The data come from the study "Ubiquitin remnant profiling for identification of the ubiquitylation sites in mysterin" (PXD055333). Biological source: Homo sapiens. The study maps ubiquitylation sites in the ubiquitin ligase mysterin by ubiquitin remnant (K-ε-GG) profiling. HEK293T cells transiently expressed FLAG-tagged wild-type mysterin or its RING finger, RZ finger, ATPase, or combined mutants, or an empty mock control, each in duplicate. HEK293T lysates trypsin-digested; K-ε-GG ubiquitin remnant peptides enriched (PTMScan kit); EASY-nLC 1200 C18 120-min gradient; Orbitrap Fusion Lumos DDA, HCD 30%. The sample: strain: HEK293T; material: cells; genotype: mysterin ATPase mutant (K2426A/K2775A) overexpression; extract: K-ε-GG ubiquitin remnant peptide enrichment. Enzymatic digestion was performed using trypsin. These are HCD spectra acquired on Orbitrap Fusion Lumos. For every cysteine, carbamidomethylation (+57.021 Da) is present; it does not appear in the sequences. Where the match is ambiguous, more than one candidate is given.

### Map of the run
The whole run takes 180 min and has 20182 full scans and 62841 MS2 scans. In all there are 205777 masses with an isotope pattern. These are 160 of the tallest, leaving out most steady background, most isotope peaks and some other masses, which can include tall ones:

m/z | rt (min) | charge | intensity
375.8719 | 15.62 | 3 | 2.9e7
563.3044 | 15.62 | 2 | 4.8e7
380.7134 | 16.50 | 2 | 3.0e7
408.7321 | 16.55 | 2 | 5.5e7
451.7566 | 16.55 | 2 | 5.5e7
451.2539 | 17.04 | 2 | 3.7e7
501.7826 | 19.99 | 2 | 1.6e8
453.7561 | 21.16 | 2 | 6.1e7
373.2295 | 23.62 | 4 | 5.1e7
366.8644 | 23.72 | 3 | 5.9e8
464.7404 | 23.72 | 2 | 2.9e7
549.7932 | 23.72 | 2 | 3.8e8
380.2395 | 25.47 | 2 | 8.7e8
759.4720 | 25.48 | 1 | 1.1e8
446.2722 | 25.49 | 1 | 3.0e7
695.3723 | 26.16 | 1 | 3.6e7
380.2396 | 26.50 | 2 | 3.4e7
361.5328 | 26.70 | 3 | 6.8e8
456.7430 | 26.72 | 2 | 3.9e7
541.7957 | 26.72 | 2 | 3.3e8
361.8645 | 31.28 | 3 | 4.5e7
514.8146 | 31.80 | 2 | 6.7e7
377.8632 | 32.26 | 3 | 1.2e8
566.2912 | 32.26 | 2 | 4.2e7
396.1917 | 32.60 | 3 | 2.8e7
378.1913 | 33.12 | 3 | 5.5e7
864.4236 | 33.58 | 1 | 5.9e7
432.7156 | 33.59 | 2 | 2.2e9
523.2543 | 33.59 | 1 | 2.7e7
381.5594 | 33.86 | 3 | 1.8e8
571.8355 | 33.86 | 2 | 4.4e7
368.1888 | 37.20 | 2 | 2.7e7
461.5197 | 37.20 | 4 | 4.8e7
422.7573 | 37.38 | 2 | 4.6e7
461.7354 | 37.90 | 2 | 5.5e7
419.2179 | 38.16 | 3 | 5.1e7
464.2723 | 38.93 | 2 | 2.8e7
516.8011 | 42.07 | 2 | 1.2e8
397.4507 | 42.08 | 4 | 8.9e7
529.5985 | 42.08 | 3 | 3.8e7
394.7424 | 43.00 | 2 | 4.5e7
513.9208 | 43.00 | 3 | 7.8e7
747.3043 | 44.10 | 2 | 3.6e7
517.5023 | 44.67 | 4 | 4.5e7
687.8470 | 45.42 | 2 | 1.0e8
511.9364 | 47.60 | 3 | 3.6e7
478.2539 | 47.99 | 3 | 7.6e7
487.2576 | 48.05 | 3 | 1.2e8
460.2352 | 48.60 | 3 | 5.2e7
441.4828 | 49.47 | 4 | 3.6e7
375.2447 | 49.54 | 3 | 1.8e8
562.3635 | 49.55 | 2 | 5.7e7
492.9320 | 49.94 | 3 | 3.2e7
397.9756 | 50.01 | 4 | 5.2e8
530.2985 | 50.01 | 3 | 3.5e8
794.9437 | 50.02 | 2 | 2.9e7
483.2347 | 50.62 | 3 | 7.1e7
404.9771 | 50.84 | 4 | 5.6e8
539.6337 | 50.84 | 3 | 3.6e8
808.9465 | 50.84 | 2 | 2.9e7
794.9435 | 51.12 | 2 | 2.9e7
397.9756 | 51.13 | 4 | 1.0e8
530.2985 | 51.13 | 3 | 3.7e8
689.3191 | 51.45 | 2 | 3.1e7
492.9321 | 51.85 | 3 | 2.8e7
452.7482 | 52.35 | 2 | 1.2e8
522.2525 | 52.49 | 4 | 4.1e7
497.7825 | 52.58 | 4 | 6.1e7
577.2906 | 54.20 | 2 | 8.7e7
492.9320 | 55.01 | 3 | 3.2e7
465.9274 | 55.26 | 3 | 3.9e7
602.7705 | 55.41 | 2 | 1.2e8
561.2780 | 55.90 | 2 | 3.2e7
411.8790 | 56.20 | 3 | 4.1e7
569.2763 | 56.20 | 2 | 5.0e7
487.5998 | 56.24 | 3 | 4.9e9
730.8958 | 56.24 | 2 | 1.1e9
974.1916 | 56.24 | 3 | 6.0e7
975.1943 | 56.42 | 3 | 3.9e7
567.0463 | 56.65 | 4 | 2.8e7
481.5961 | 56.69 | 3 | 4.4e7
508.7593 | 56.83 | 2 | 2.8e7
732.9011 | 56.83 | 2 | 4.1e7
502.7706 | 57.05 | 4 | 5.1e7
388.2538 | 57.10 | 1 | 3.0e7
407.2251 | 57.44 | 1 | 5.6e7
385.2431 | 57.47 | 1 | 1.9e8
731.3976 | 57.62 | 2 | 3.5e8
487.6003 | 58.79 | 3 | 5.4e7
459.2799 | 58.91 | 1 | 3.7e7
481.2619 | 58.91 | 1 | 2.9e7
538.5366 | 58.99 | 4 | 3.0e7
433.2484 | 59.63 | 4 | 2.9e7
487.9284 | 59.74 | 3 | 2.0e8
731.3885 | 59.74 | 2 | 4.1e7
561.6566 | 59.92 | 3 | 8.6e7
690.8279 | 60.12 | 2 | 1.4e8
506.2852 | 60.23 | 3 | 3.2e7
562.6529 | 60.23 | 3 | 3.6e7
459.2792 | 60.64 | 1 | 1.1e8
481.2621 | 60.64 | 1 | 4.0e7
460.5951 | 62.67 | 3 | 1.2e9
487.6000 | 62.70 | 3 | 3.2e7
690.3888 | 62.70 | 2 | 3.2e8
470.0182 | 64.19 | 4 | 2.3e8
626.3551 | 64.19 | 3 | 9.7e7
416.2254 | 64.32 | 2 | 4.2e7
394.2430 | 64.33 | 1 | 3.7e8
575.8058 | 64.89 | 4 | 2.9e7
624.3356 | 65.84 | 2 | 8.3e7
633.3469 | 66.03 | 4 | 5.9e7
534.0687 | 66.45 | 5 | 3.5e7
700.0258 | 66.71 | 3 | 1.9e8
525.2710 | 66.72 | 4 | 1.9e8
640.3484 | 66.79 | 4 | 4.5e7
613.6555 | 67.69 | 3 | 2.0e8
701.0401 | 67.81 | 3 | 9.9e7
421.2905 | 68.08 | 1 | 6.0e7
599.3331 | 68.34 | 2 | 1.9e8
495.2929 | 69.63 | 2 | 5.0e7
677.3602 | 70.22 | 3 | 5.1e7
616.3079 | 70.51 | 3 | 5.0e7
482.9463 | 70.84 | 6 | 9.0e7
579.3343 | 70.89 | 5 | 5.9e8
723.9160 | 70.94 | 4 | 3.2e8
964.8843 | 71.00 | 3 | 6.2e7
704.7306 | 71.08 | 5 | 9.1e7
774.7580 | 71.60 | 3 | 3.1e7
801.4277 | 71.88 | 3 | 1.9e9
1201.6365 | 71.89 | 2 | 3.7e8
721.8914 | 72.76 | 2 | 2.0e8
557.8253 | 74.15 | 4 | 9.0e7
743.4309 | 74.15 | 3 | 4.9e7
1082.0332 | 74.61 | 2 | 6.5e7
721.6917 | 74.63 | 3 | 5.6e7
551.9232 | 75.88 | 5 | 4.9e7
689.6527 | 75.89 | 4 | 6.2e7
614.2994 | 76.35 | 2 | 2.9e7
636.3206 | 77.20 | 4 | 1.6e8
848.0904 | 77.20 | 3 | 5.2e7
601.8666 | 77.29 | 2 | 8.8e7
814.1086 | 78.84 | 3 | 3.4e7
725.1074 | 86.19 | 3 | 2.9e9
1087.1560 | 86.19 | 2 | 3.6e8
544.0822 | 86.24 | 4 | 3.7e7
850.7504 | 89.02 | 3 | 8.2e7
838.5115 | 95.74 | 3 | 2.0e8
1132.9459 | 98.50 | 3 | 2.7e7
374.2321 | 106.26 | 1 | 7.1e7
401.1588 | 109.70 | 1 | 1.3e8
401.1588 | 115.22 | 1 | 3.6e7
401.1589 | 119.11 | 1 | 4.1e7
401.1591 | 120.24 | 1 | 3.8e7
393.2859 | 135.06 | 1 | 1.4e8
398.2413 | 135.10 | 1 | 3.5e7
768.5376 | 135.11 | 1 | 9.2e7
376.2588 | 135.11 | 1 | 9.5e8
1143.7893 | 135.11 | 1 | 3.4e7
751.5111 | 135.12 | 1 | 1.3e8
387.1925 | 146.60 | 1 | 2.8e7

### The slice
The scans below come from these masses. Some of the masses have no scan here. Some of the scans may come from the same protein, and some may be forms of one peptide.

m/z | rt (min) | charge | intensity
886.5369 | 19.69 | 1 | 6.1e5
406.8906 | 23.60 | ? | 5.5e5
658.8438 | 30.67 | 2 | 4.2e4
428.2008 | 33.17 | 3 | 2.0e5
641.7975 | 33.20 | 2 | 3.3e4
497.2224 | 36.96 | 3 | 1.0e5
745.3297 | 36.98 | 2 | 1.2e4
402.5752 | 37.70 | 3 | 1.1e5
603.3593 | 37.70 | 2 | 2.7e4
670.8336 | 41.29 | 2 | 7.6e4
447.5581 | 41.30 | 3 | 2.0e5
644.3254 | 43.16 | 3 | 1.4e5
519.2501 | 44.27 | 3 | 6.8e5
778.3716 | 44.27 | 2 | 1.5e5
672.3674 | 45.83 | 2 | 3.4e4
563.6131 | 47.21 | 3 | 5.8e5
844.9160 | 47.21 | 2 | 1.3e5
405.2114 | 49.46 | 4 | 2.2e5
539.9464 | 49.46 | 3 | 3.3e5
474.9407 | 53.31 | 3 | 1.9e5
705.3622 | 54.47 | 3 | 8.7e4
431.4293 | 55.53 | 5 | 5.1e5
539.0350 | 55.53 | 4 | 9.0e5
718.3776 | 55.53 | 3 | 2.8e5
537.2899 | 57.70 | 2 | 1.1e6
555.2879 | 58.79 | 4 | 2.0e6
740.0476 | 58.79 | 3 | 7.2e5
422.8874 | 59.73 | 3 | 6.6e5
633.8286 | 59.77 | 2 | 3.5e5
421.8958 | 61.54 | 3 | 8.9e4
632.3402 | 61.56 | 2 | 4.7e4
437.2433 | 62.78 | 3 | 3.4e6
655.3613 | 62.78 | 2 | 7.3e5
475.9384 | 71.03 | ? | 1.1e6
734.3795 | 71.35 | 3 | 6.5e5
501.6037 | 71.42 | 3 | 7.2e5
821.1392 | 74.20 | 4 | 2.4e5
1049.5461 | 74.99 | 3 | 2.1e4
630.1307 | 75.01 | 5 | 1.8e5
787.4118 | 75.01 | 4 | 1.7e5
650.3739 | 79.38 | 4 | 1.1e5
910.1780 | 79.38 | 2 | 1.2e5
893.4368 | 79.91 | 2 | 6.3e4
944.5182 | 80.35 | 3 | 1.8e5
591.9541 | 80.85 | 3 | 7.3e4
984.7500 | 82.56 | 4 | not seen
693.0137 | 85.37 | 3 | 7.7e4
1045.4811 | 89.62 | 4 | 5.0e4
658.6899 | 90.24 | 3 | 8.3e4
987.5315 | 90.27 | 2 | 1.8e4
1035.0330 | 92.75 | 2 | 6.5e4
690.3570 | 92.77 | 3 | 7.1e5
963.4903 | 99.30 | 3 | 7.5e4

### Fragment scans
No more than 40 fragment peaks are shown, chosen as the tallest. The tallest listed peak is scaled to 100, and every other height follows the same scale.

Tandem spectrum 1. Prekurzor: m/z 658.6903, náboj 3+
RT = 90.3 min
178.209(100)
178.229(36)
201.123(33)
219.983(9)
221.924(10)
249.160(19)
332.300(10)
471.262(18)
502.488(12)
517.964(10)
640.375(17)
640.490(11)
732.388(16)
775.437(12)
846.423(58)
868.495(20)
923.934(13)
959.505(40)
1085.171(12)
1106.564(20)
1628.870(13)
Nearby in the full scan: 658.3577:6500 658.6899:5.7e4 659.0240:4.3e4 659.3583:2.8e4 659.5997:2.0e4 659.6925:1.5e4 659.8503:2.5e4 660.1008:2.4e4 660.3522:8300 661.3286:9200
Candidate sequences:
1) DLK[GG]LGNLFLNEDLEVK - highly likely
From: Serine/threonine-protein kinase PLK1 (PLK1, P53350)
Labelled peaks: a2 (201.123), b3 (471.262), y6 (732.388), y7 (846.423), b7 (868.495), y8 (959.505), y9 (1106.564)

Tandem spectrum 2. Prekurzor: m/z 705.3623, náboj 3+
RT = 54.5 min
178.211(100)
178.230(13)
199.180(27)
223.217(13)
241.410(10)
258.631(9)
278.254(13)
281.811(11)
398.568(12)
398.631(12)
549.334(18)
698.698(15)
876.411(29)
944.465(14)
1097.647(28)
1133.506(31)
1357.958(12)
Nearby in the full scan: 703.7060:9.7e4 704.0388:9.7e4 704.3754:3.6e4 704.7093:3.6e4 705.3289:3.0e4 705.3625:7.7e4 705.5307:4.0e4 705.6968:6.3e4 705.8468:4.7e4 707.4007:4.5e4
Candidate sequences:
1) LLAK[GG]AEQLGAEGNVDESQK - about even
From: Putative RNA-binding protein Luc7-like 1 (LUC7L, Q9NQ29), if the peptide is right
Labelled peaks: a2 (199.180), y8 (876.411), y17²⁺ (944.465), y11 (1133.506)

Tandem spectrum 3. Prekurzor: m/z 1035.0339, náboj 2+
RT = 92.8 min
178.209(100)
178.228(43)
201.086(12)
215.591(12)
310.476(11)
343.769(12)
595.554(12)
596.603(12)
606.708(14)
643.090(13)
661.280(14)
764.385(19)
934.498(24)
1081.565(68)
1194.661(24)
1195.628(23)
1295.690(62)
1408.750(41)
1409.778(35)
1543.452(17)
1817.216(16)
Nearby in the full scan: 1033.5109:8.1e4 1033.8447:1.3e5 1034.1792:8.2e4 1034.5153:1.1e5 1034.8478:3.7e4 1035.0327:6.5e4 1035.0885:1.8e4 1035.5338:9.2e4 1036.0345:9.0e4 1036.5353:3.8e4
Candidate sequences:
1) EAMTDIITLFGLSSNSK[GG]K - highly likely
2) EAMTDIITLFGLSSNSKK[GG] - less likely
Positional isomers that this scan does not fully resolve.
From: Carnitine O-palmitoyltransferase 1, liver isoform (CPT1A, P50416)
Labelled peaks (best match): b2 (201.086), b6 (661.280), y6 (764.385), y8 (934.498), y9 (1081.565), y10 (1194.661), y11 (1295.690)

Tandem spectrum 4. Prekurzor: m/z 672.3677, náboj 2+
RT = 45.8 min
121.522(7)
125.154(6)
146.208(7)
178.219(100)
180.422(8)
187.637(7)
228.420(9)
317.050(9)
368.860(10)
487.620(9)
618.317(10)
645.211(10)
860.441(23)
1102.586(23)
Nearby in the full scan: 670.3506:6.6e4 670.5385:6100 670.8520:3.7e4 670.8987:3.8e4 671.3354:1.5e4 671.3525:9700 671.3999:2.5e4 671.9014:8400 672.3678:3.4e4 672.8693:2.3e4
Candidate sequences:
1) IQK[GG]ELSDLQR - highly likely
From: Ubiquitin-conjugating enzyme E2 D1 (UBE2D1, P51668)
Labelled peaks: y5 (618.317), y7 (860.441), y8 (1102.586)

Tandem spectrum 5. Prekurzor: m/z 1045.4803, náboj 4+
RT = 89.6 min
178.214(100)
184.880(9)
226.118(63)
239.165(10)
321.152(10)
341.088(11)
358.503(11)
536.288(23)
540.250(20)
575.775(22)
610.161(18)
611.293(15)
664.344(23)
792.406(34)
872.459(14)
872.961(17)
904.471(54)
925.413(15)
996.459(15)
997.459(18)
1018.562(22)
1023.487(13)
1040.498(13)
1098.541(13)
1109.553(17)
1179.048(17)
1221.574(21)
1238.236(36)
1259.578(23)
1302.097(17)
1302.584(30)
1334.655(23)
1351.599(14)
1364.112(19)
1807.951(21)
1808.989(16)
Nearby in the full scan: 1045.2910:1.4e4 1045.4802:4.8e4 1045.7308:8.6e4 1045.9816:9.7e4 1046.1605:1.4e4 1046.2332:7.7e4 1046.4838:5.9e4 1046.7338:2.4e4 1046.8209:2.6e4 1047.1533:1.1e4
Candidate sequences:
1) [Acetyl]-AEPQPPSGGLTDEAALSCCSDADPSTK[GG]DFLLQQTM[Oxidation]LR - about even
From: Lactoylglutathione lyase (GLO1, Q04760), if the peptide is right
Labelled peaks: y4 (536.288), y5 (664.344), y6 (792.406), y14²⁺ (904.471), y25³⁺ (996.459), y8 (1018.562), y18²⁺ (1098.541), y21²⁺ (1302.097), y14 (1807.951)

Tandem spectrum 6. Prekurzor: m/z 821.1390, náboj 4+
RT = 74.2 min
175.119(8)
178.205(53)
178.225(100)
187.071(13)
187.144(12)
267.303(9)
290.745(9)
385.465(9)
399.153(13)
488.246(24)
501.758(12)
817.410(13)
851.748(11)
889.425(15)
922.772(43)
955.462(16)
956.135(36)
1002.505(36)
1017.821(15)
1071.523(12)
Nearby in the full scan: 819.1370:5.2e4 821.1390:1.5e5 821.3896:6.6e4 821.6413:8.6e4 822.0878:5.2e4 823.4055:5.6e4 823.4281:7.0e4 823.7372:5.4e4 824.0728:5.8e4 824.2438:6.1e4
Candidate sequences:
1) ETGEVVDCHLSDMLQQLHSVNASK[GG]PSER isolated at M+1 - about even
From: Serine/threonine-protein kinase PLK1 (PLK1, P53350), if the peptide is right
Labelled peaks: y1 (175.119), b4-H2O (399.153), y4 (488.246), y8²⁺ (501.758), y6 (817.410), y22³⁺ (889.425), y24³⁺ (955.462), y8 (1002.505)

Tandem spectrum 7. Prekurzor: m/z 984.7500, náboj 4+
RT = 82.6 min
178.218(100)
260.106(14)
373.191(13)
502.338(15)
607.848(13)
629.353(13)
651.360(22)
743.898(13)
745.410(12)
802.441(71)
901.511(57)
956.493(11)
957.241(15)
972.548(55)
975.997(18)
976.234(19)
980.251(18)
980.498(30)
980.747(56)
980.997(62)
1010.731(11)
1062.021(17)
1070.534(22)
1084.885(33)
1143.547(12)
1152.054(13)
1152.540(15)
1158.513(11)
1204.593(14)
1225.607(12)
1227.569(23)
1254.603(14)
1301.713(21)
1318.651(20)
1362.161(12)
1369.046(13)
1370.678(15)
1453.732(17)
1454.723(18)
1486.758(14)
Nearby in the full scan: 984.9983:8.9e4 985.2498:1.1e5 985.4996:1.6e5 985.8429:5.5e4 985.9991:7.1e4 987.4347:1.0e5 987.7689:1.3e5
Candidate sequences:
1) QMLQGKPLADTMRPDTLQDYFGQSK[GG]AVGQDTLLR - highly likely
From: ATPase WRNIP1 (WRNIP1, Q96S55)
Labelled peaks: b2 (260.106), b3 (373.191), y4 (502.338), y10²⁺ (607.848), y11²⁺ (651.360), y13²⁺ (743.898), y6 (745.410), y7 (802.441), y8 (901.511), y16²⁺ (956.493), y9 (972.548), prec-H2O⁴⁺ (980.251), prec-NH3⁴⁺ (980.498), prec-NH3⁴⁺ isotope (980.747), prec-NH3⁴⁺ 2nd isotope (980.997), b19-NH3²⁺ (1062.021), b19²⁺ (1070.534), b20-NH3²⁺ (1143.547), b20²⁺ (1152.054), b21²⁺ (1225.607), b33³⁺ (1254.603), y11 (1301.713), b13-NH3 (1453.732)

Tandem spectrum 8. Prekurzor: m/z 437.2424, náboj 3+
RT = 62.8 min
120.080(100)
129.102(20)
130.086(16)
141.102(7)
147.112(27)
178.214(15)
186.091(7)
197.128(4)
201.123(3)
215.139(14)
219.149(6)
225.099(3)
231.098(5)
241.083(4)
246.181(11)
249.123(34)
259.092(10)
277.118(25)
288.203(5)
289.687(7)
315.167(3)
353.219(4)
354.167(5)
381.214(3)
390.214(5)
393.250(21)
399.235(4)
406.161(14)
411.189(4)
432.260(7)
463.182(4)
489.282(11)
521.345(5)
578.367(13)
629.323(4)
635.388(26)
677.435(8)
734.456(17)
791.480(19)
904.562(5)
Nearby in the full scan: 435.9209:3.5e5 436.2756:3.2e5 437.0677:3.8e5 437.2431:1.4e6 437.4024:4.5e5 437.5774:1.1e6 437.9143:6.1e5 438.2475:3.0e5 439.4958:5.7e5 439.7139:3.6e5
Candidate sequences:
1) FEELGVK[GG]FVK - almost certain
From: Lactoylglutathione lyase (GLO1, Q04760)
Labelled peaks: immonium F (120.080), y1-H2O (129.102), y1-NH3 (130.086), y1 (147.112), y3²⁺ (197.128), EE-CO internal (231.098), EE-H2O internal (241.083), y2 (246.181), a2 (249.123), EE internal (259.092), b2 (277.118), K[GG]F internal (390.214), y3 (393.250), GVK[GG] internal (399.235), b3 (406.161), VK[GG]F internal (489.282), y4 (635.388), y5 (734.456), y6 (791.480), y7 (904.562)

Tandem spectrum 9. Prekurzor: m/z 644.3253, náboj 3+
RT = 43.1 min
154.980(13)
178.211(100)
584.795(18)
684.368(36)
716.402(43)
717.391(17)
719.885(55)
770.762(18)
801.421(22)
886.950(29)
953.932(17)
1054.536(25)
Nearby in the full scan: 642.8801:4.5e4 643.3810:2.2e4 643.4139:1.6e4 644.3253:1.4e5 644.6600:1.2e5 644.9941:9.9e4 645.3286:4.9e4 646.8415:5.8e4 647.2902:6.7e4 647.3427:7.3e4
Candidate sequences:
1) ASGNYATVISHNPETK[GG]K - about even
2) ASGNYATVISHNPETKK[GG] - less likely
Positional isomers that this scan does not fully resolve.
From: Large ribosomal subunit protein uL2 (RPL8, P62917)
Labelled peaks (best match): y11²⁺ (684.368), y5 (716.402), y12²⁺ (719.885), y13²⁺ (801.421), y15²⁺ (886.950), y8 (1054.536)

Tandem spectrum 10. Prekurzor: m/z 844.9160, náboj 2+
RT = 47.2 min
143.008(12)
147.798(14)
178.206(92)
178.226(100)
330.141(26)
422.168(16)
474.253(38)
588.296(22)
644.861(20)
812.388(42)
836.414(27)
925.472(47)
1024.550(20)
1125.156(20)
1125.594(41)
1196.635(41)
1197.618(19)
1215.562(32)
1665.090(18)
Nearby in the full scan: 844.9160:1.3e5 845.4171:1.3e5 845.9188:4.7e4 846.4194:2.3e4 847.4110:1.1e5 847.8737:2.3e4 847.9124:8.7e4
Candidate sequences:
1) ASGNYATVISHNPETK - almost certain
From: Large ribosomal subunit protein uL2 (RPL8, P62917)
Labelled peaks: b4 (330.141), SGNY internal (422.168), y4 (474.253), y5 (588.296), y7 (812.388), prec-NH3²⁺ (836.414), y8 (925.472), y9 (1024.550), y10 (1125.594), y11 (1196.635), b12 (1215.562)

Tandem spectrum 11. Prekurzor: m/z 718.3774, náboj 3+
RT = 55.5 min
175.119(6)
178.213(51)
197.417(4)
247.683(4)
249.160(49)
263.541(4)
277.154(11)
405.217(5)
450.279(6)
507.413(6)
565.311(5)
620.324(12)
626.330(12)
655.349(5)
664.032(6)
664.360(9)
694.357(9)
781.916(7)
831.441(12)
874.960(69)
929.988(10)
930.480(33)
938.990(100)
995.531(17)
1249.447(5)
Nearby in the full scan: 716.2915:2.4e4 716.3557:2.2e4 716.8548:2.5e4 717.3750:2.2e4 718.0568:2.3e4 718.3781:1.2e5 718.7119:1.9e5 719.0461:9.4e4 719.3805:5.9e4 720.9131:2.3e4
Candidate sequences:
1) YLQSVRPLMK[GG]EEDFKR - almost certain
From: Carnitine O-palmitoyltransferase 1, liver isoform (CPT1A, P50416)
Labelled peaks: y1 (175.119), a2 (249.160), b2 (277.154), b3 (405.217), y3 (450.279), y4 (565.311), y14³⁺ (626.330), y5 (694.357), y11²⁺ (781.916), y12²⁺ (831.441), y13²⁺ (874.960), y14-H2O²⁺ (929.988), y14-NH3²⁺ (930.480), y14²⁺ (938.990), y15²⁺ (995.531)

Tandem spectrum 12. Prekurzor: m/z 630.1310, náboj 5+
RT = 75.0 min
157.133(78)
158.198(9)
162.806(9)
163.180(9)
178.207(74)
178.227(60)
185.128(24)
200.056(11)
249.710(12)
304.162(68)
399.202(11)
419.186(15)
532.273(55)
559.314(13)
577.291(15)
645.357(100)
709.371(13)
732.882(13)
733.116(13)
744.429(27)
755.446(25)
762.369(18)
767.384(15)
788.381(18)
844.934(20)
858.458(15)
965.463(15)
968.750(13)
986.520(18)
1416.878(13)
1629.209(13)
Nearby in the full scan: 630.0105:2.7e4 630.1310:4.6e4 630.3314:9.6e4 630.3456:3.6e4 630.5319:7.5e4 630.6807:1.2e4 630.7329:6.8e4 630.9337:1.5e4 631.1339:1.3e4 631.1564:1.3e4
Candidate sequences:
1) AIQFLHQDSPSLIHGDIK[GG]SSNVLLDER - highly likely
From: Interleukin-1 receptor-associated kinase 1 (IRAK1, P51617)
Labelled peaks: a2 (157.133), b2 (185.128), y2 (304.162), y3 (419.186), y4 (532.273), y5 (645.357), y6 (744.429), y7 (858.458)

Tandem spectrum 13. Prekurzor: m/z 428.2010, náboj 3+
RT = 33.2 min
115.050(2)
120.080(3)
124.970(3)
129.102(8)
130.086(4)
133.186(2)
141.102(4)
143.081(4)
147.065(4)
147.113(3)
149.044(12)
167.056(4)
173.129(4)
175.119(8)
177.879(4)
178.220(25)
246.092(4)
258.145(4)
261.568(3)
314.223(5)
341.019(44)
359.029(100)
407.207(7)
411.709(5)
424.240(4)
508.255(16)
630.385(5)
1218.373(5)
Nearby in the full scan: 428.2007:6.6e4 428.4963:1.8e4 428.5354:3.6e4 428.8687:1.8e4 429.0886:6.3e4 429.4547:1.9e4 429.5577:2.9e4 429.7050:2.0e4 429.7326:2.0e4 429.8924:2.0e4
Candidate sequences:
1) MNTGEK[GG]TTMR - highly likely
From: Syntaxin-binding protein 1 (STXBP1, P61764)
Labelled peaks: y1 (175.119), b2 (246.092), y3 (407.207), y4 (508.255)

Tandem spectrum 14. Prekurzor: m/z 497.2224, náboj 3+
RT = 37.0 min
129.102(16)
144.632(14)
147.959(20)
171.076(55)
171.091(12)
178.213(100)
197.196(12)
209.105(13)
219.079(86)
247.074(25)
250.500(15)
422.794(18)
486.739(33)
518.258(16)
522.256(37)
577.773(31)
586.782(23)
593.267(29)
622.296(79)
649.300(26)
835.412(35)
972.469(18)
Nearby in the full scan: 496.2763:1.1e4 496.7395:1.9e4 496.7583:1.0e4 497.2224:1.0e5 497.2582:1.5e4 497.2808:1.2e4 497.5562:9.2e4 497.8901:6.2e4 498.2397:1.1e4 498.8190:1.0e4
Candidate sequences:
1) DMAEAHK[GG]EAMSR - almost certain
From: 26S proteasome non-ATPase regulatory subunit 9 (PSMD9, O00233)
Labelled peaks: AH internal (209.105), a2 (219.079), b2 (247.074), y7²⁺ (486.739), y8²⁺ (522.256), y9-H2O²⁺ (577.773), y9²⁺ (586.782), y5 (593.267), y10²⁺ (622.296), y6 (835.412), y7 (972.469)

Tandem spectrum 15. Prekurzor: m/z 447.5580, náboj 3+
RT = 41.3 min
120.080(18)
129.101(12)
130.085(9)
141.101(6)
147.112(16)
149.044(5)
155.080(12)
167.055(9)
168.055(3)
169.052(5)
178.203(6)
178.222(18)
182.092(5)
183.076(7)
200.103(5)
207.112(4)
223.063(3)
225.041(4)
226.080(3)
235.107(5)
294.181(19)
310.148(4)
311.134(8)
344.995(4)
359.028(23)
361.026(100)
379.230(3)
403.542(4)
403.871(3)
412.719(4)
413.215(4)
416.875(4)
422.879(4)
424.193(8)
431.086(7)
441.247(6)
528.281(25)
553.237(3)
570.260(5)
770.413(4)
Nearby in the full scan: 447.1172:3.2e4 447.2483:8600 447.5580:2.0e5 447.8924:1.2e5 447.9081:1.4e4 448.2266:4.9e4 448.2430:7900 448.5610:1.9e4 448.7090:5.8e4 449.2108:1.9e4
Candidate sequences:
1) QAQNEK[GG]SFFK - almost certain
From: ATPase WRNIP1 (WRNIP1, Q96S55)
Labelled peaks: immonium F (120.080), y1-H2O (129.101), y1-NH3 (130.085), y1 (147.112), b2-H2O (182.092), b2-NH3 (183.076), b2 (200.103), y2 (294.181), b3-H2O (310.148), b3-NH3 (311.134), b4-H2O (424.193), y3 (441.247), y4 (528.281), b5-H2O (553.237), y5 (770.413)

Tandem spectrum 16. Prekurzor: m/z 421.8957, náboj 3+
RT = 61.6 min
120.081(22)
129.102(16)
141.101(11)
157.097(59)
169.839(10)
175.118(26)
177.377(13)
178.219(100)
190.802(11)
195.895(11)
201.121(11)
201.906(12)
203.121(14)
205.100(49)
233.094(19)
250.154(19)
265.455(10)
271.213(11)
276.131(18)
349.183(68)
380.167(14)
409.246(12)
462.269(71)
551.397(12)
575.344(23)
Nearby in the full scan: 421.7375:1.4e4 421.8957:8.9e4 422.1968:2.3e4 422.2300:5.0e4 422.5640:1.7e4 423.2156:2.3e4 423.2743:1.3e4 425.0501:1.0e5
Candidate sequences:
1) TMVDK[GG]LLSSR - almost certain
From: Serine/threonine-protein kinase PLK1 (PLK1, P53350)
Labelled peaks: y1 (175.118), LS internal (201.121), a2 (205.100), b2 (233.094), y3 (349.183), y6²⁺ (409.246), y4 (462.269), y5 (575.344)

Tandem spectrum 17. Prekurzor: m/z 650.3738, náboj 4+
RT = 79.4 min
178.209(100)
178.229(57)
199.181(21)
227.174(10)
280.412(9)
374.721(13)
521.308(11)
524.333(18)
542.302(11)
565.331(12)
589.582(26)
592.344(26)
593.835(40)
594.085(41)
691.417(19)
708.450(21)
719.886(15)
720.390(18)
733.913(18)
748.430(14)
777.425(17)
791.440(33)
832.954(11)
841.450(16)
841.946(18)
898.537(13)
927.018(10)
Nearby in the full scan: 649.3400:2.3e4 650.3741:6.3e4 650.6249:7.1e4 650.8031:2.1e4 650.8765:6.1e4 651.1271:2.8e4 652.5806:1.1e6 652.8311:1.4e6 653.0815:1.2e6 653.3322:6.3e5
Candidate sequences:
1) LLPPGAVVAVGASGGK[GG]DSTVLAHVLR - highly likely
From: Cytoplasmic tRNA 2-thiolation protein 1 (CTU1, Q7Z7A3)
Labelled peaks: a2 (199.181), b2 (227.174), PPGAVV internal (521.308), y4 (524.333), y15³⁺ (542.302), y24⁴⁺ (593.835), y24⁴⁺ isotope (594.085), y6-NH3 (691.417), y6 (708.450), y13²⁺ (733.913), y14²⁺ (777.425), y24³⁺ (791.440), y16-NH3²⁺ (832.954), y16²⁺ (841.450), y16²⁺ isotope (841.946)

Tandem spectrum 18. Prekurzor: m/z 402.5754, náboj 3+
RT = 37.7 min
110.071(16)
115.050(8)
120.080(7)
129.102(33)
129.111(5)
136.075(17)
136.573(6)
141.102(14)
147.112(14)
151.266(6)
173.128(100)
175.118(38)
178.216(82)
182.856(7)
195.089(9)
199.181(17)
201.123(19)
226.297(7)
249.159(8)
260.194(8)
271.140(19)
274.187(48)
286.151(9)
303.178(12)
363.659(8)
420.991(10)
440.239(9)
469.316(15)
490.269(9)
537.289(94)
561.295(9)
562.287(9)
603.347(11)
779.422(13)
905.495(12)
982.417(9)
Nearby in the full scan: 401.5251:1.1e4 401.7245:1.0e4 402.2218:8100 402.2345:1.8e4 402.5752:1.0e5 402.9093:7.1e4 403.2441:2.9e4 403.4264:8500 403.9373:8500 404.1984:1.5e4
Candidate sequences:
1) SLLLK[GG]PHQR - almost certain
From: Serine/threonine-protein kinase PLK1 (PLK1, P53350)
Labelled peaks: immonium H (110.071), a2 (173.128), y1 (175.118), b2 (201.123), y2-NH3 (286.151), y2 (303.178), y3 (440.239), LLK[GG] internal (469.316), y4 (537.289), y5 (779.422)

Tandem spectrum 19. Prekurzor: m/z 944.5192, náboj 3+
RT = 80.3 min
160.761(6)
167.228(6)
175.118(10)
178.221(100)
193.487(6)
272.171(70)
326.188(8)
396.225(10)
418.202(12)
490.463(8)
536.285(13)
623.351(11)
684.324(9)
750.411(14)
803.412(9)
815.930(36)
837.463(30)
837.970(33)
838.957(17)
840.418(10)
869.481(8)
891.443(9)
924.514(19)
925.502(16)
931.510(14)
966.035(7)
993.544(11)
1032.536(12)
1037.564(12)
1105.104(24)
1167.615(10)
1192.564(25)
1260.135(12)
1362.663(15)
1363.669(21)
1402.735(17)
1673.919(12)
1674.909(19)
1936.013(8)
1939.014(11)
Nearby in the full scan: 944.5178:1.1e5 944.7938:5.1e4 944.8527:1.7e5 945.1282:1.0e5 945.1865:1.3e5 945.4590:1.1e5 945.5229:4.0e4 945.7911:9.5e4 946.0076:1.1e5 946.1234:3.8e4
Candidate sequences:
1) AGVPGVAAPGAPAAAPPAK[GG]EIPEVLVDPR - about even
From: Serine/threonine-protein kinase PLK1 (PLK1, P53350), if the peptide is right
Labelled peaks: y1 (175.118), y2 (272.171), PGVAA internal (396.225), b8 (623.351), PPAK[GG]EI internal (750.411), y14²⁺ (837.463), y14²⁺ isotope (837.970), y8 (924.514), y21²⁺ (1105.104), y23-NH3²⁺ (1167.615), y14 (1673.919), y14 isotope (1674.909)

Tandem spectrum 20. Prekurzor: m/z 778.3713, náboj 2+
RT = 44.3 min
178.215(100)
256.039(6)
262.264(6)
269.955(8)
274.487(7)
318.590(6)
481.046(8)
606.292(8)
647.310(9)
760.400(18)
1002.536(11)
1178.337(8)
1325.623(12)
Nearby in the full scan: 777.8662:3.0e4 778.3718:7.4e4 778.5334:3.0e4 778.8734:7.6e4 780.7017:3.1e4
Candidate sequences:
1) MVYCK[GG]IDQTQR - highly likely
From: Eukaryotic translation initiation factor 3 subunit M (EIF3M, Q7L2H7)
Labelled peaks: y5 (647.310), y6 (760.400), y7 (1002.536), y9 (1325.623)

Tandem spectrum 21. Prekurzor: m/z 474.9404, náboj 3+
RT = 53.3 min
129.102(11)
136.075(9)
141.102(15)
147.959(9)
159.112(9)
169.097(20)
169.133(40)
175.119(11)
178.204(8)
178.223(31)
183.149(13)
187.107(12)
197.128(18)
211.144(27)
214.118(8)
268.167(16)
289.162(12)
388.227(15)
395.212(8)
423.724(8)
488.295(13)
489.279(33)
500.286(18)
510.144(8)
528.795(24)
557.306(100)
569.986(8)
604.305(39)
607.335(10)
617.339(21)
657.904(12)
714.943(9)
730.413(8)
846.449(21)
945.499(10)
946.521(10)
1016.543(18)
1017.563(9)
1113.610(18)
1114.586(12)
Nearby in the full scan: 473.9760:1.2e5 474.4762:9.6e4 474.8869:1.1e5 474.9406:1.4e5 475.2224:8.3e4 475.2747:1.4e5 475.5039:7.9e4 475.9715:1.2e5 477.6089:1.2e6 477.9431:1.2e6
Candidate sequences:
1) LPVPAVK[GG]DTVNR - almost certain
From: Carnitine O-palmitoyltransferase 1, liver isoform (CPT1A, P50416)
Labelled peaks: PA-CO internal (141.102), PA internal (169.097), PV-CO internal (169.133), y1 (175.119), a2 (183.149), PV internal (197.128), b2 (211.144), VN internal (214.118), VPA internal (268.167), y2 (289.162), y3 (388.227), y6²⁺ (423.724), y4 (489.279), y9²⁺ (557.306), y5 (604.305), y6 (846.449), y7 (945.499), y8 (1016.543), b9-H2O (1017.563), y9 (1113.610)

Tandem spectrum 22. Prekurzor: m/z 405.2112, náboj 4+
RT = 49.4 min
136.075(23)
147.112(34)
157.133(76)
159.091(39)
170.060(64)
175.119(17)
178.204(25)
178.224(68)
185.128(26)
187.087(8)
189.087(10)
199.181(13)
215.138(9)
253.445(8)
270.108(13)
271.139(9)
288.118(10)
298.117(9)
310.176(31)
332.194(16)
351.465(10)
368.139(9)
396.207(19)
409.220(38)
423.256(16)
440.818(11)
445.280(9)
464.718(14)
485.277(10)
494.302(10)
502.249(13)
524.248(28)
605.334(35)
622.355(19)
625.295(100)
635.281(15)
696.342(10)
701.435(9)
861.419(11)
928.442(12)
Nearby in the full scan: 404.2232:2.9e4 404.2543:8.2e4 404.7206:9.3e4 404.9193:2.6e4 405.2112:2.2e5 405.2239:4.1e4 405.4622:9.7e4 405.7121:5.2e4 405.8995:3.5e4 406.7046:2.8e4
Candidate sequences:
1) DTALTIAADK[GG]GHYK - highly likely
From: Ankyrin repeat and KH domain-containing protein 1 (ANKHD1, Q8IWZ3) (or a close relative)
Labelled peaks: immonium Y (136.075), y1 (147.112), a2 (189.087), b3-H2O (270.108), b3 (288.118), y2 (310.176), b5 (502.249), y6 (861.419)

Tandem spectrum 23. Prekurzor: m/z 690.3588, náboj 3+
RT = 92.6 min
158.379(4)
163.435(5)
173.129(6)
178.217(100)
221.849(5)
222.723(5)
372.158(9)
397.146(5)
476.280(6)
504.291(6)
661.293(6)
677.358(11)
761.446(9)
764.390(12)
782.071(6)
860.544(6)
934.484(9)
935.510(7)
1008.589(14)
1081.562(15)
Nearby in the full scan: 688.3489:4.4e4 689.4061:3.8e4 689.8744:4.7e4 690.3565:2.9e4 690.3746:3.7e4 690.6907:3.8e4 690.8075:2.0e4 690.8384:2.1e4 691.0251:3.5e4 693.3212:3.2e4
Same neutral mass as scan 3, in a different charge state and at about the same time. The peaks in common include that scan's b6, y6, y8 and y9.
Candidate sequences:
1) EAMTDIITLFGLSSNSK[GG]K - highly likely
From: Carnitine O-palmitoyltransferase 1, liver isoform (CPT1A, P50416)
Labelled peaks: y3 (476.280), b6 (661.293), y5 (677.358), y13²⁺ (761.446), y6 (764.390), y8 (934.484), y9 (1081.562)

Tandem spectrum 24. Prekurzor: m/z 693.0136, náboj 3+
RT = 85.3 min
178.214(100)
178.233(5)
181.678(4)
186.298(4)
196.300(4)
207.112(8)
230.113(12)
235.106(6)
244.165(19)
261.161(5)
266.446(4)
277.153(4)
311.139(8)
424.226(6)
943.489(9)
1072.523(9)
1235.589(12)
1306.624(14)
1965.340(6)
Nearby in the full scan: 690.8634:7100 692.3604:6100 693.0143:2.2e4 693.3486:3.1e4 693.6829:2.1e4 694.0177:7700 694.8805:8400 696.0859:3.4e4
Candidate sequences:
1) FSLYFLAYEDK[GG]NDIPK - highly likely
From: Lactoylglutathione lyase (GLO1, Q04760)
Labelled peaks: a2 (207.112), b2 (235.106), y2 (244.165), LYF internal (424.226), y7 (943.489), y8 (1072.523), y9 (1235.589), y10 (1306.624)

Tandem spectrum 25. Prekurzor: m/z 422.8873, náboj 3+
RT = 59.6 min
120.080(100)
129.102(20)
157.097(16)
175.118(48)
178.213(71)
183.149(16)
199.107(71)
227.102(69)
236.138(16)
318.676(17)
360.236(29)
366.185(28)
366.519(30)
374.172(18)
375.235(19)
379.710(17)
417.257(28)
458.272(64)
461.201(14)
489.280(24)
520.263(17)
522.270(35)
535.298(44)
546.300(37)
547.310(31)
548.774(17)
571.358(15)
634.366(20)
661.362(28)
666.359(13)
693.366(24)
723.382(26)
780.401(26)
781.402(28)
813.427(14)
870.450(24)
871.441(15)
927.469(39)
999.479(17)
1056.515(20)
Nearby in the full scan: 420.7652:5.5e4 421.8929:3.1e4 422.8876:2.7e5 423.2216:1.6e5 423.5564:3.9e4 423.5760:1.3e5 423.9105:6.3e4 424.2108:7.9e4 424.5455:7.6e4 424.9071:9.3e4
Candidate sequences:
1) LPEFSFEK[GG]R - almost certain
From: Endoplasmic reticulum junction formation protein lunapark (LNPK, Q9C0E8)
Labelled peaks: immonium F (120.080), y1 (175.118), a2 (183.149), PEF internal (374.172), y2 (417.257), PEFS internal (461.201), y3 (546.300), y4 (693.366), y5 (780.401), y6 (927.469), y7 (1056.515)
Likely co-fragmented peptide: VHIGQVIM[Oxidation]SIR [z=3] - y3 (375.235), y4 (522.270), b5 (535.298), b6 (634.366)

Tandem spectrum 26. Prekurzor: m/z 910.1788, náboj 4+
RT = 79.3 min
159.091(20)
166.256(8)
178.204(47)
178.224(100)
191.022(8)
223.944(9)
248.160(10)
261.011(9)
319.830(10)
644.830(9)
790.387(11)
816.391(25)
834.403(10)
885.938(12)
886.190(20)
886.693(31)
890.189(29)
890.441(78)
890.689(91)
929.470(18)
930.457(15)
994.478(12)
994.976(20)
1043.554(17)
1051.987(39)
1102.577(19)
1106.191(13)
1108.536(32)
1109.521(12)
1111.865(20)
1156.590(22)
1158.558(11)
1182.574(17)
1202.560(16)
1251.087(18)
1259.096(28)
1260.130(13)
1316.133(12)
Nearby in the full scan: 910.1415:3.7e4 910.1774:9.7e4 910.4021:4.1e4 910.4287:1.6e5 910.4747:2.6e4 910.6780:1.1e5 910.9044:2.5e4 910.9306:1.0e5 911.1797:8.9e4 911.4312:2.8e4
Candidate sequences: unknown

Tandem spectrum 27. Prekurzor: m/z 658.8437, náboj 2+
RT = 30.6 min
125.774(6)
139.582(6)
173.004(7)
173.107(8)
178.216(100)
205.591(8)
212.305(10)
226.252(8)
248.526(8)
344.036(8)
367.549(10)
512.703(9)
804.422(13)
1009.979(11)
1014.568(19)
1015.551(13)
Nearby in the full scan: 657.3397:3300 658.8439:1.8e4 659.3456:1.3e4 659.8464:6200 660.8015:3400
Candidate sequences:
1) SSQPLASK[GG]QEK - about even
2) SSQPLASKQEK[GG] - less likely
Positional isomers that this scan does not fully resolve.
From: High mobility group protein HMG-I/HMG-Y (HMGA1, P17096), if the peptide is right
Labelled peaks (best match): y6 (804.422), y8 (1014.568)

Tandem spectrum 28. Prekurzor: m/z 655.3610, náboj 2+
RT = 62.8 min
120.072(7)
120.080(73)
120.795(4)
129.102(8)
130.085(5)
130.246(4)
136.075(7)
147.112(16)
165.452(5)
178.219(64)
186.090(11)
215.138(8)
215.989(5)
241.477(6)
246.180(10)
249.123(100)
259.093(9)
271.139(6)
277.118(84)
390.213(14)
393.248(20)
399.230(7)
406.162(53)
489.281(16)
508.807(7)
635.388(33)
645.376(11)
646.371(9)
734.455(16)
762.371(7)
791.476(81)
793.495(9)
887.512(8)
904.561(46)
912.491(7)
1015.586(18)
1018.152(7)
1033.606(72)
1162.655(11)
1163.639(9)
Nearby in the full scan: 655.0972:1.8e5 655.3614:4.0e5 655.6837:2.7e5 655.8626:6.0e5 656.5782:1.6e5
The same neutral mass as scan 8, in a different charge state and at about the same time. Recurring here: scan 8's b3, y1, y2, y3, y4, y5, y6 and y7.
Candidate sequences:
1) FEELGVK[GG]FVK - almost certain
From: Lactoylglutathione lyase (GLO1, Q04760)
Labelled peaks: immonium F (120.080), y1-H2O (129.102), y1-NH3 (130.085), y1 (147.112), y2 (246.180), a2 (249.123), EE internal (259.093), b2 (277.118), K[GG]F internal (390.213), y3 (393.248), b3 (406.162), VK[GG]F internal (489.281), y4 (635.388), y5 (734.455), y6 (791.476), y7 (904.561), y8-H2O (1015.586), y8 (1033.606), y9 (1162.655)

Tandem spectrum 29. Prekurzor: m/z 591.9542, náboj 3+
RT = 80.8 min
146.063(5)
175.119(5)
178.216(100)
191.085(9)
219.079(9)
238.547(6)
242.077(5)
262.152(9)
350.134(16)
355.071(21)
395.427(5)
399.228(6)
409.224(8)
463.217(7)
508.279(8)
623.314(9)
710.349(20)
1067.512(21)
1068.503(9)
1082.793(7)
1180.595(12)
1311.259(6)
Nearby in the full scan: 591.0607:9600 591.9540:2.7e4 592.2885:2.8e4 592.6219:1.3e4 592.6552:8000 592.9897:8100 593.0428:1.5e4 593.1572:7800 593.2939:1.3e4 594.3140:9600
Candidate sequences:
1) MSFDIIDK[GG]SDVFSR - almost certain
From: SURP and G-patch domain-containing protein 2 (SUGP2, Q8IX01)
Labelled peaks: y1 (175.119), a2 (191.085), b2 (219.079), y2 (262.152), SFD internal (350.134), y3 (409.224), SFDI internal (463.217), y5 (623.314), y6 (710.349), y8 (1067.512), y9 (1180.595)

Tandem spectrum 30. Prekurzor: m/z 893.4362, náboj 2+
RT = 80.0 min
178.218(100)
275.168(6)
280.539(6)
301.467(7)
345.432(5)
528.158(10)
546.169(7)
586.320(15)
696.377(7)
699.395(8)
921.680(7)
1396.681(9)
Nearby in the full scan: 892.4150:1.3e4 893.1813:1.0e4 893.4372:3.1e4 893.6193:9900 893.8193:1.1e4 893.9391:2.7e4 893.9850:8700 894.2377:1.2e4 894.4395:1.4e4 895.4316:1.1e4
Candidate sequences:
1) [Acetyl]-GDDSEWLK[GG]LPVDQK - highly likely
From: Cytoskeleton-associated protein 5 (CKAP5, Q14008)
Labelled peaks: y2 (275.168), b5-H2O (528.158), b5 (546.169), y5 (586.320), y6 (699.395), b11 (1396.681)

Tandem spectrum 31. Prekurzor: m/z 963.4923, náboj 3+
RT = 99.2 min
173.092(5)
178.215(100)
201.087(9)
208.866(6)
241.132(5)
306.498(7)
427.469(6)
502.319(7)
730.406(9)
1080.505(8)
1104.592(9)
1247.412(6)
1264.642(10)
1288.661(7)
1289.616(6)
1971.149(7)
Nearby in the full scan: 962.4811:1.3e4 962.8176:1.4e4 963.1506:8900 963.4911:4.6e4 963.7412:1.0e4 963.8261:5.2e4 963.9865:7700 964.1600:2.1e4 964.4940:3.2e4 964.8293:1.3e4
Candidate sequences:
1) EALPTWDK[GG]QIQSLCFQVNNLLEK - about even
From: COP9 signalosome complex subunit 4 (COPS4, Q9BT78), if the peptide is right
Labelled peaks: a2 (173.092), b2 (201.087), y4 (502.319), y6 (730.406), y9 (1104.592), y10 (1264.642)

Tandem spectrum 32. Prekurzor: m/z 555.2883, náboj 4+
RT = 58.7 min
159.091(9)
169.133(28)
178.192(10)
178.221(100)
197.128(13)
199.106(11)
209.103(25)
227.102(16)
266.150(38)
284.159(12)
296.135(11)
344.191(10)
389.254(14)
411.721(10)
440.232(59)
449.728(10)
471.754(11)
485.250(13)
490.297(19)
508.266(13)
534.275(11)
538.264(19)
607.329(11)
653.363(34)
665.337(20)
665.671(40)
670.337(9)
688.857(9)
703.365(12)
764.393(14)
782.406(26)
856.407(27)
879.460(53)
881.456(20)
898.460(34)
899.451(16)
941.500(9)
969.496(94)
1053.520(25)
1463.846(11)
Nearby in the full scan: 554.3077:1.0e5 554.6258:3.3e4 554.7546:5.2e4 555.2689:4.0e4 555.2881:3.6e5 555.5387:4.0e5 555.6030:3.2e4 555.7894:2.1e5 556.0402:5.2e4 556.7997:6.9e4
Candidate sequences:
1) LWAHVYAGAPVSSPEYTK[GG]K - almost certain
From: Ubiquitin-conjugating enzyme E2 K (UBE2K, P61086)
Labelled peaks: immonium W (159.091), PV-CO internal (169.133), PV internal (197.128), PE-CO internal (199.106), AH internal (209.103), PE internal (227.102), PVS-H2O internal (266.150), PVS internal (284.159), TK[GG] internal (344.191), y2 (389.254), y6²⁺ (440.232), b8²⁺ (449.728), b9²⁺ (485.250), y3 (490.297), b4 (508.266), b5 (607.329), y4 (653.363), b13²⁺ (670.337), y5-H2O (764.393), y5 (782.406), y6 (879.460), b8 (898.460), a9 (941.500), b9 (969.496), y8 (1053.520)

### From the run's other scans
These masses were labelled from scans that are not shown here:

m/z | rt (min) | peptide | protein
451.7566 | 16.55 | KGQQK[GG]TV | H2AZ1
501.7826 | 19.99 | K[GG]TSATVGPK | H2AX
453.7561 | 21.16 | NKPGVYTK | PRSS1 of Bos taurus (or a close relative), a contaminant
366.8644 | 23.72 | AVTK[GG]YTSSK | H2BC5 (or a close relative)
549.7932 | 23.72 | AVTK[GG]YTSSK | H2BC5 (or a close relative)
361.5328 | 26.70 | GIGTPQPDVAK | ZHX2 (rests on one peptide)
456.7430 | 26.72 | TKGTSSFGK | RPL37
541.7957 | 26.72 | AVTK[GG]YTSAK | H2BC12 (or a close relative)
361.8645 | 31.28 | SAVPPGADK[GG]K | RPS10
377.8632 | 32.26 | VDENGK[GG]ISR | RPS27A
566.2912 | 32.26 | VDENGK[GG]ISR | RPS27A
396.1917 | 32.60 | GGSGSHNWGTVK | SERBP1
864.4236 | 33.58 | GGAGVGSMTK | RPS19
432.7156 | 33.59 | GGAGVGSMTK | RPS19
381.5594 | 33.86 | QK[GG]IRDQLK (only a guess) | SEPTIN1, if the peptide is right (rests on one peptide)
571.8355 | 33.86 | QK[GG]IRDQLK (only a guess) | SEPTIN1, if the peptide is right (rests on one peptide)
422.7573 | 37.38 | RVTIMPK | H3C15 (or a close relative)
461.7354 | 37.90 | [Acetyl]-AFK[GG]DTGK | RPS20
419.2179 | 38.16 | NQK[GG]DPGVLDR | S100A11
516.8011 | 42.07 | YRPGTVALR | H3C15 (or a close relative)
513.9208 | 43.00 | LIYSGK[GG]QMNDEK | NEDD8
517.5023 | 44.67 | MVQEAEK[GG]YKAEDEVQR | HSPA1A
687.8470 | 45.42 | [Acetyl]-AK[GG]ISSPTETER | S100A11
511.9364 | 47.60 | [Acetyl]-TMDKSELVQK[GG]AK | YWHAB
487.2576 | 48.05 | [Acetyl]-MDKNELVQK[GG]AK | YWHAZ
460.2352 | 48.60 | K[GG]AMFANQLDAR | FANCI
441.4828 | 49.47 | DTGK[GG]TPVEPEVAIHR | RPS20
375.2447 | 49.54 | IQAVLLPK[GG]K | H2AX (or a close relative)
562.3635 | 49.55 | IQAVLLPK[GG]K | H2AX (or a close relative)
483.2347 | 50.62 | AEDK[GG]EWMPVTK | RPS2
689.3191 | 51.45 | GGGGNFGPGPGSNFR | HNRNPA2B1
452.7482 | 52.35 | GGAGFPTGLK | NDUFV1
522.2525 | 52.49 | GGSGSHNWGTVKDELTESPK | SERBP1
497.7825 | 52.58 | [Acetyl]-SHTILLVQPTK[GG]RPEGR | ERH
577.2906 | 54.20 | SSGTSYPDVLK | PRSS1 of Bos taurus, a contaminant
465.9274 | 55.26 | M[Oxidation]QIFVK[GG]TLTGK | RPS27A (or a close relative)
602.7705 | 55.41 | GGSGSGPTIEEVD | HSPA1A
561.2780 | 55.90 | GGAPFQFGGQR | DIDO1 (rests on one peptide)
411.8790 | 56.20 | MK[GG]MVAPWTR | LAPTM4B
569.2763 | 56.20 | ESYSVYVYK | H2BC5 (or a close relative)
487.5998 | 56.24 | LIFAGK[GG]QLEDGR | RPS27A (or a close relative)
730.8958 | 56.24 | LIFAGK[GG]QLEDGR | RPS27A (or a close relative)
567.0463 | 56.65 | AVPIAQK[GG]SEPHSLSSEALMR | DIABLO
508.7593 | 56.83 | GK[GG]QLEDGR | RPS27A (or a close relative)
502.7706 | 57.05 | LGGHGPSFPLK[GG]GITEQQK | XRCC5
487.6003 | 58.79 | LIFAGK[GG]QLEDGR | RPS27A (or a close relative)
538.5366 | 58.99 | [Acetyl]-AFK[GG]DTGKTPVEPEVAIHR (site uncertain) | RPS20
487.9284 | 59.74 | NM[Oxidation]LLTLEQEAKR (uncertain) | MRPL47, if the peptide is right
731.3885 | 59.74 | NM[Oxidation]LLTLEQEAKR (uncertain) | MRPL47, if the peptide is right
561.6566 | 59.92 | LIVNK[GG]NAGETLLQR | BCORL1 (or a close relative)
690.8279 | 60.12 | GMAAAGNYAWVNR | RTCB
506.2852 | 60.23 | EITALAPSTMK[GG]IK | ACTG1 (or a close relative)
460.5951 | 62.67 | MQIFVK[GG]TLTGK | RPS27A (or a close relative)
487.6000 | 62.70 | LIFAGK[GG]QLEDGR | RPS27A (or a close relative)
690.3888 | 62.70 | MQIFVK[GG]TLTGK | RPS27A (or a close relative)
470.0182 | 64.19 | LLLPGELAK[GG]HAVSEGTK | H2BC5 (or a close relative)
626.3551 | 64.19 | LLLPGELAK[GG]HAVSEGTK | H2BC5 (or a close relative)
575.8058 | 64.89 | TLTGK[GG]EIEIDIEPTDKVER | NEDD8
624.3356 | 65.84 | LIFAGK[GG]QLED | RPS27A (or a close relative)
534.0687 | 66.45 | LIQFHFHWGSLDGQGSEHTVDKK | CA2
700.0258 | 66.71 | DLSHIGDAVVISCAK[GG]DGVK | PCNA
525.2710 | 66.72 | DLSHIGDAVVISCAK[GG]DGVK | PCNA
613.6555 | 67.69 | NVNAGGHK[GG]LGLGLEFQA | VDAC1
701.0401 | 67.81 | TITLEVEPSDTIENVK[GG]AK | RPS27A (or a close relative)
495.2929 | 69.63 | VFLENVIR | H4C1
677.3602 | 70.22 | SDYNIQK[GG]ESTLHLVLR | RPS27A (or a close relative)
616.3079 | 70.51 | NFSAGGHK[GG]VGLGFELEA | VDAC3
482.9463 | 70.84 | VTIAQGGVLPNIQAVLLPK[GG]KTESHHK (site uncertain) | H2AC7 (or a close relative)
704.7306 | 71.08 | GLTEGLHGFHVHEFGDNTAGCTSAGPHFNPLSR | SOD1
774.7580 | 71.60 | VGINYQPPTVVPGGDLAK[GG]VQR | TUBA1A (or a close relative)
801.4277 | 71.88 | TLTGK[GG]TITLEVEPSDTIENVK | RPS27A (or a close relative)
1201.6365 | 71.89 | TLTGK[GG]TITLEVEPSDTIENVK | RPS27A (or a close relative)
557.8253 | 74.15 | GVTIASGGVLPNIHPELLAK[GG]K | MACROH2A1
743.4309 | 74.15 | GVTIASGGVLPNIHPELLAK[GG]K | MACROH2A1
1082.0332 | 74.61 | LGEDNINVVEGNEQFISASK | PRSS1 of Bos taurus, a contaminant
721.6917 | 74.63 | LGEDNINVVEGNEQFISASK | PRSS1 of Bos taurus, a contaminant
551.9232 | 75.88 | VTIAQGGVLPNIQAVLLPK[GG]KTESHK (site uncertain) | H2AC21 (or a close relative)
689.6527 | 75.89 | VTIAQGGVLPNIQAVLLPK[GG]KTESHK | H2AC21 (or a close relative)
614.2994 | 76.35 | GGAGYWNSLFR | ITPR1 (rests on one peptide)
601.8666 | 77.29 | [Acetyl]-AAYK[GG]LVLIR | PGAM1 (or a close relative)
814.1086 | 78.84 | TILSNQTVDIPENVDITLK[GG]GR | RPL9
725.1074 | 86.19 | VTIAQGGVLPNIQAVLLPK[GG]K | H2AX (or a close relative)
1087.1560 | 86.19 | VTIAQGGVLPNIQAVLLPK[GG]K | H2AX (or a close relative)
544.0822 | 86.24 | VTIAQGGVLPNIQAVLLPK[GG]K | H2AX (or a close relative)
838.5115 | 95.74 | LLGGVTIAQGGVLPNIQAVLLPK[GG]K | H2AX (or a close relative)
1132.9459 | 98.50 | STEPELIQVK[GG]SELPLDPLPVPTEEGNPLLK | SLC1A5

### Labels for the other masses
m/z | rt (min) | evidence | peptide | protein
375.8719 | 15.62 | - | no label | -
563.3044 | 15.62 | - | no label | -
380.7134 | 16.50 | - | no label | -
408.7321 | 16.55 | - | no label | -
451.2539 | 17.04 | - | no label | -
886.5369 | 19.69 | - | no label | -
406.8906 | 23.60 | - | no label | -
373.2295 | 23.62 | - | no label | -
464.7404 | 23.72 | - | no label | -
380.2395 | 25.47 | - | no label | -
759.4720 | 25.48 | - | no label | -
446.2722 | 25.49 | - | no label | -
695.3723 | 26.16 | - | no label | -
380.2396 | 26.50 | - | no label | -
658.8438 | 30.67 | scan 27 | SSQPLASK[GG]QEK (only a guess) | HMGA1, if the peptide is right
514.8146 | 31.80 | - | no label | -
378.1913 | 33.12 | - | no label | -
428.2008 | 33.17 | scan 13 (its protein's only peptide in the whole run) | MNTGEK[GG]TTMR | STXBP1 (rests on one peptide)
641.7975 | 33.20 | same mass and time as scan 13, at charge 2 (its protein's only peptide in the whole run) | MNTGEK[GG]TTMR | STXBP1 (rests on one peptide)
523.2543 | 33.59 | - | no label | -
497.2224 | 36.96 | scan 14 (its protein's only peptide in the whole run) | DMAEAHK[GG]EAMSR | PSMD9 (rests on one peptide)
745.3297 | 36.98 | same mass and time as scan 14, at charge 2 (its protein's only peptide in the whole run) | DMAEAHK[GG]EAMSR | PSMD9 (rests on one peptide)
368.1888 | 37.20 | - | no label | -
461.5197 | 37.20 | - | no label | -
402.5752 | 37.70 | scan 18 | SLLLK[GG]PHQR | PLK1
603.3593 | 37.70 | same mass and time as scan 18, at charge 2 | SLLLK[GG]PHQR | PLK1
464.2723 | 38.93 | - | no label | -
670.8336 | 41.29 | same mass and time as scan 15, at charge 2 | QAQNEK[GG]SFFK | WRNIP1
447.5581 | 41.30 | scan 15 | QAQNEK[GG]SFFK | WRNIP1
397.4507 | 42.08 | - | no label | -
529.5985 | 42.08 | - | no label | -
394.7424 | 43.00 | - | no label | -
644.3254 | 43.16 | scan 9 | ASGNYATVISHNPETK[GG]K (site uncertain) | RPL8
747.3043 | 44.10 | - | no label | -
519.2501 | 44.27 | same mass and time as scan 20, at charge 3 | MVYCK[GG]IDQTQR | EIF3M
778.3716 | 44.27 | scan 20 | MVYCK[GG]IDQTQR | EIF3M
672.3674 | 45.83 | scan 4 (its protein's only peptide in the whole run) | IQK[GG]ELSDLQR | UBE2D1 (rests on one peptide)
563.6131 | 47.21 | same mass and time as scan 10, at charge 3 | ASGNYATVISHNPETK | RPL8
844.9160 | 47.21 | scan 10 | ASGNYATVISHNPETK | RPL8
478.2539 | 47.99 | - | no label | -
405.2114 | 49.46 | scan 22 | DTALTIAADK[GG]GHYK | ANKHD1 (or a close relative)
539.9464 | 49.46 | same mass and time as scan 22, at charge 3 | DTALTIAADK[GG]GHYK | ANKHD1 (or a close relative)
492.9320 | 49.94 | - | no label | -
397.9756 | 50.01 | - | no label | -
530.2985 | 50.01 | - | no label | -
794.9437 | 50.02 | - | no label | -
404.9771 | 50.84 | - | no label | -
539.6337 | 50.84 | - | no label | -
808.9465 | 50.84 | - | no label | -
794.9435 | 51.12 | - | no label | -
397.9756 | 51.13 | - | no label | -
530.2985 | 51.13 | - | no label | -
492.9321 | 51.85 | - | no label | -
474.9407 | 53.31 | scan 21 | LPVPAVK[GG]DTVNR | CPT1A
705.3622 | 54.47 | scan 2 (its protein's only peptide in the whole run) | LLAK[GG]AEQLGAEGNVDESQK (uncertain) | LUC7L, if the peptide is right (rests on one peptide)
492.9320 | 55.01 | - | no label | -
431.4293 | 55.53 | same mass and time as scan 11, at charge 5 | YLQSVRPLMK[GG]EEDFKR | CPT1A
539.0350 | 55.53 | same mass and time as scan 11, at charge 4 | YLQSVRPLMK[GG]EEDFKR | CPT1A
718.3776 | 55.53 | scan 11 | YLQSVRPLMK[GG]EEDFKR | CPT1A
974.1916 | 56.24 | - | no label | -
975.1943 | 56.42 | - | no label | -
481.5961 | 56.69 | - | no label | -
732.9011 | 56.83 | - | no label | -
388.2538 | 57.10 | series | probably an ethoxylated polymer, one of a series 44.026 Da apart in neutral mass | -
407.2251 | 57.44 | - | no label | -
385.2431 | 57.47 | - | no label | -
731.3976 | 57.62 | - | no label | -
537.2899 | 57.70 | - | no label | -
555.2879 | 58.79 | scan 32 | LWAHVYAGAPVSSPEYTK[GG]K | UBE2K
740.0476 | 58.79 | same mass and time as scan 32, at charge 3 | LWAHVYAGAPVSSPEYTK[GG]K | UBE2K
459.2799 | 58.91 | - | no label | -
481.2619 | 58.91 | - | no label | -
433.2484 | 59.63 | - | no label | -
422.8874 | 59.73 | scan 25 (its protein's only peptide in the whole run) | LPEFSFEK[GG]R | LNPK (rests on one peptide)
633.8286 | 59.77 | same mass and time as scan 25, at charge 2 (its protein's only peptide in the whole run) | LPEFSFEK[GG]R | LNPK (rests on one peptide)
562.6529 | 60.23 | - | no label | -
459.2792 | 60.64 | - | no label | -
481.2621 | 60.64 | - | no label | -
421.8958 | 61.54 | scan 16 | TMVDK[GG]LLSSR | PLK1
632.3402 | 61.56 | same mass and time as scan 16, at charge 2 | TMVDK[GG]LLSSR | PLK1
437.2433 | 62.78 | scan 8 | FEELGVK[GG]FVK | GLO1
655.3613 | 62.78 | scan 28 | FEELGVK[GG]FVK | GLO1
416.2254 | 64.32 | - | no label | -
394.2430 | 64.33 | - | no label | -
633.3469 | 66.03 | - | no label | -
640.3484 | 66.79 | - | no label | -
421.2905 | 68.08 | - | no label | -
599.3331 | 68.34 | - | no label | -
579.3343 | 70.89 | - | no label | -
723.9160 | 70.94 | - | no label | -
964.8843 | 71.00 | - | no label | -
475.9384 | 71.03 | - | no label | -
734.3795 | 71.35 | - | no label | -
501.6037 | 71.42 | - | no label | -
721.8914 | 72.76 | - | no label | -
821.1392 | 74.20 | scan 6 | ETGEVVDCHLSDMLQQLHSVNASK[GG]PSER isolated at M+1 (uncertain) | PLK1, if the peptide is right
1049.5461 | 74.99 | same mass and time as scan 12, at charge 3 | AIQFLHQDSPSLIHGDIK[GG]SSNVLLDER | IRAK1
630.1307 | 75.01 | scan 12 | AIQFLHQDSPSLIHGDIK[GG]SSNVLLDER | IRAK1
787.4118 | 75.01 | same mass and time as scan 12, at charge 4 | AIQFLHQDSPSLIHGDIK[GG]SSNVLLDER | IRAK1
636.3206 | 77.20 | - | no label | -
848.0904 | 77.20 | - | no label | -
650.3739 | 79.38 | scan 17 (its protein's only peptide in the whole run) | LLPPGAVVAVGASGGK[GG]DSTVLAHVLR | CTU1 (rests on one peptide)
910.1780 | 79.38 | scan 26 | no label | -
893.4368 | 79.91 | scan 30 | [Acetyl]-GDDSEWLK[GG]LPVDQK | CKAP5
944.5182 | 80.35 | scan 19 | AGVPGVAAPGAPAAAPPAK[GG]EIPEVLVDPR (uncertain) | PLK1, if the peptide is right
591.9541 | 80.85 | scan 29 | MSFDIIDK[GG]SDVFSR | SUGP2
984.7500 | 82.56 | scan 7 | QMLQGKPLADTMRPDTLQDYFGQSK[GG]AVGQDTLLR | WRNIP1
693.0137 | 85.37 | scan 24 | FSLYFLAYEDK[GG]NDIPK | GLO1
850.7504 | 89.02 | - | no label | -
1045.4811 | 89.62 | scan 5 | [Acetyl]-AEPQPPSGGLTDEAALSCCSDADPSTK[GG]DFLLQQTM[Oxidation]LR (uncertain) | GLO1, if the peptide is right
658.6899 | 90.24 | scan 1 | DLK[GG]LGNLFLNEDLEVK | PLK1
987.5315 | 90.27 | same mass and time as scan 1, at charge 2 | DLK[GG]LGNLFLNEDLEVK | PLK1
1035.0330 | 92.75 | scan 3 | EAMTDIITLFGLSSNSK[GG]K (site uncertain) | CPT1A
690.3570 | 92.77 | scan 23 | EAMTDIITLFGLSSNSK[GG]K | CPT1A
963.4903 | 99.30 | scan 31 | EALPTWDK[GG]QIQSLCFQVNNLLEK (uncertain) | COPS4, if the peptide is right
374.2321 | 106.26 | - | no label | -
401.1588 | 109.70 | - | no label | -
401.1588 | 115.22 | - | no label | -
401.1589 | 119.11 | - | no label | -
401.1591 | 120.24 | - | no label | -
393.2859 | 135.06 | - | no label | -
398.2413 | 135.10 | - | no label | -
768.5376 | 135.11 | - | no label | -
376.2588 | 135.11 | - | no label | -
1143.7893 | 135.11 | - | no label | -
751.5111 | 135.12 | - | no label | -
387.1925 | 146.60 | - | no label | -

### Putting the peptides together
- Scans 1, 16 and 18: 3 peptides of Serine/threonine-protein kinase PLK1 (PLK1, P53350). These scans cover residues 87-95, 176-191 and 585-594 of its 603 residues. Scans 6 and 19 may belong here too.
- Scans 3, 11, 21 and 23: 3 peptides of Carnitine O-palmitoyltransferase 1, liver isoform (CPT1A, P50416). These scans cover residues 174-201 and 756-773 of its 773 residues.
- Scans 7 and 15: 2 peptides of ATPase WRNIP1 (WRNIP1, Q96S55). These scans cover residues 220-253 and 311-320 of its 665 residues.
- Scans 8, 24 and 28: 2 peptides of Lactoylglutathione lyase (GLO1, Q04760). These scans cover residues 68-83 and 142-151 of its 184 residues. Scan 5 may belong here too.
- Scans 9 and 10: 2 peptides of Large ribosomal subunit protein uL2 (RPL8, P62917). These scans cover residues 129-145 of its 257 residues.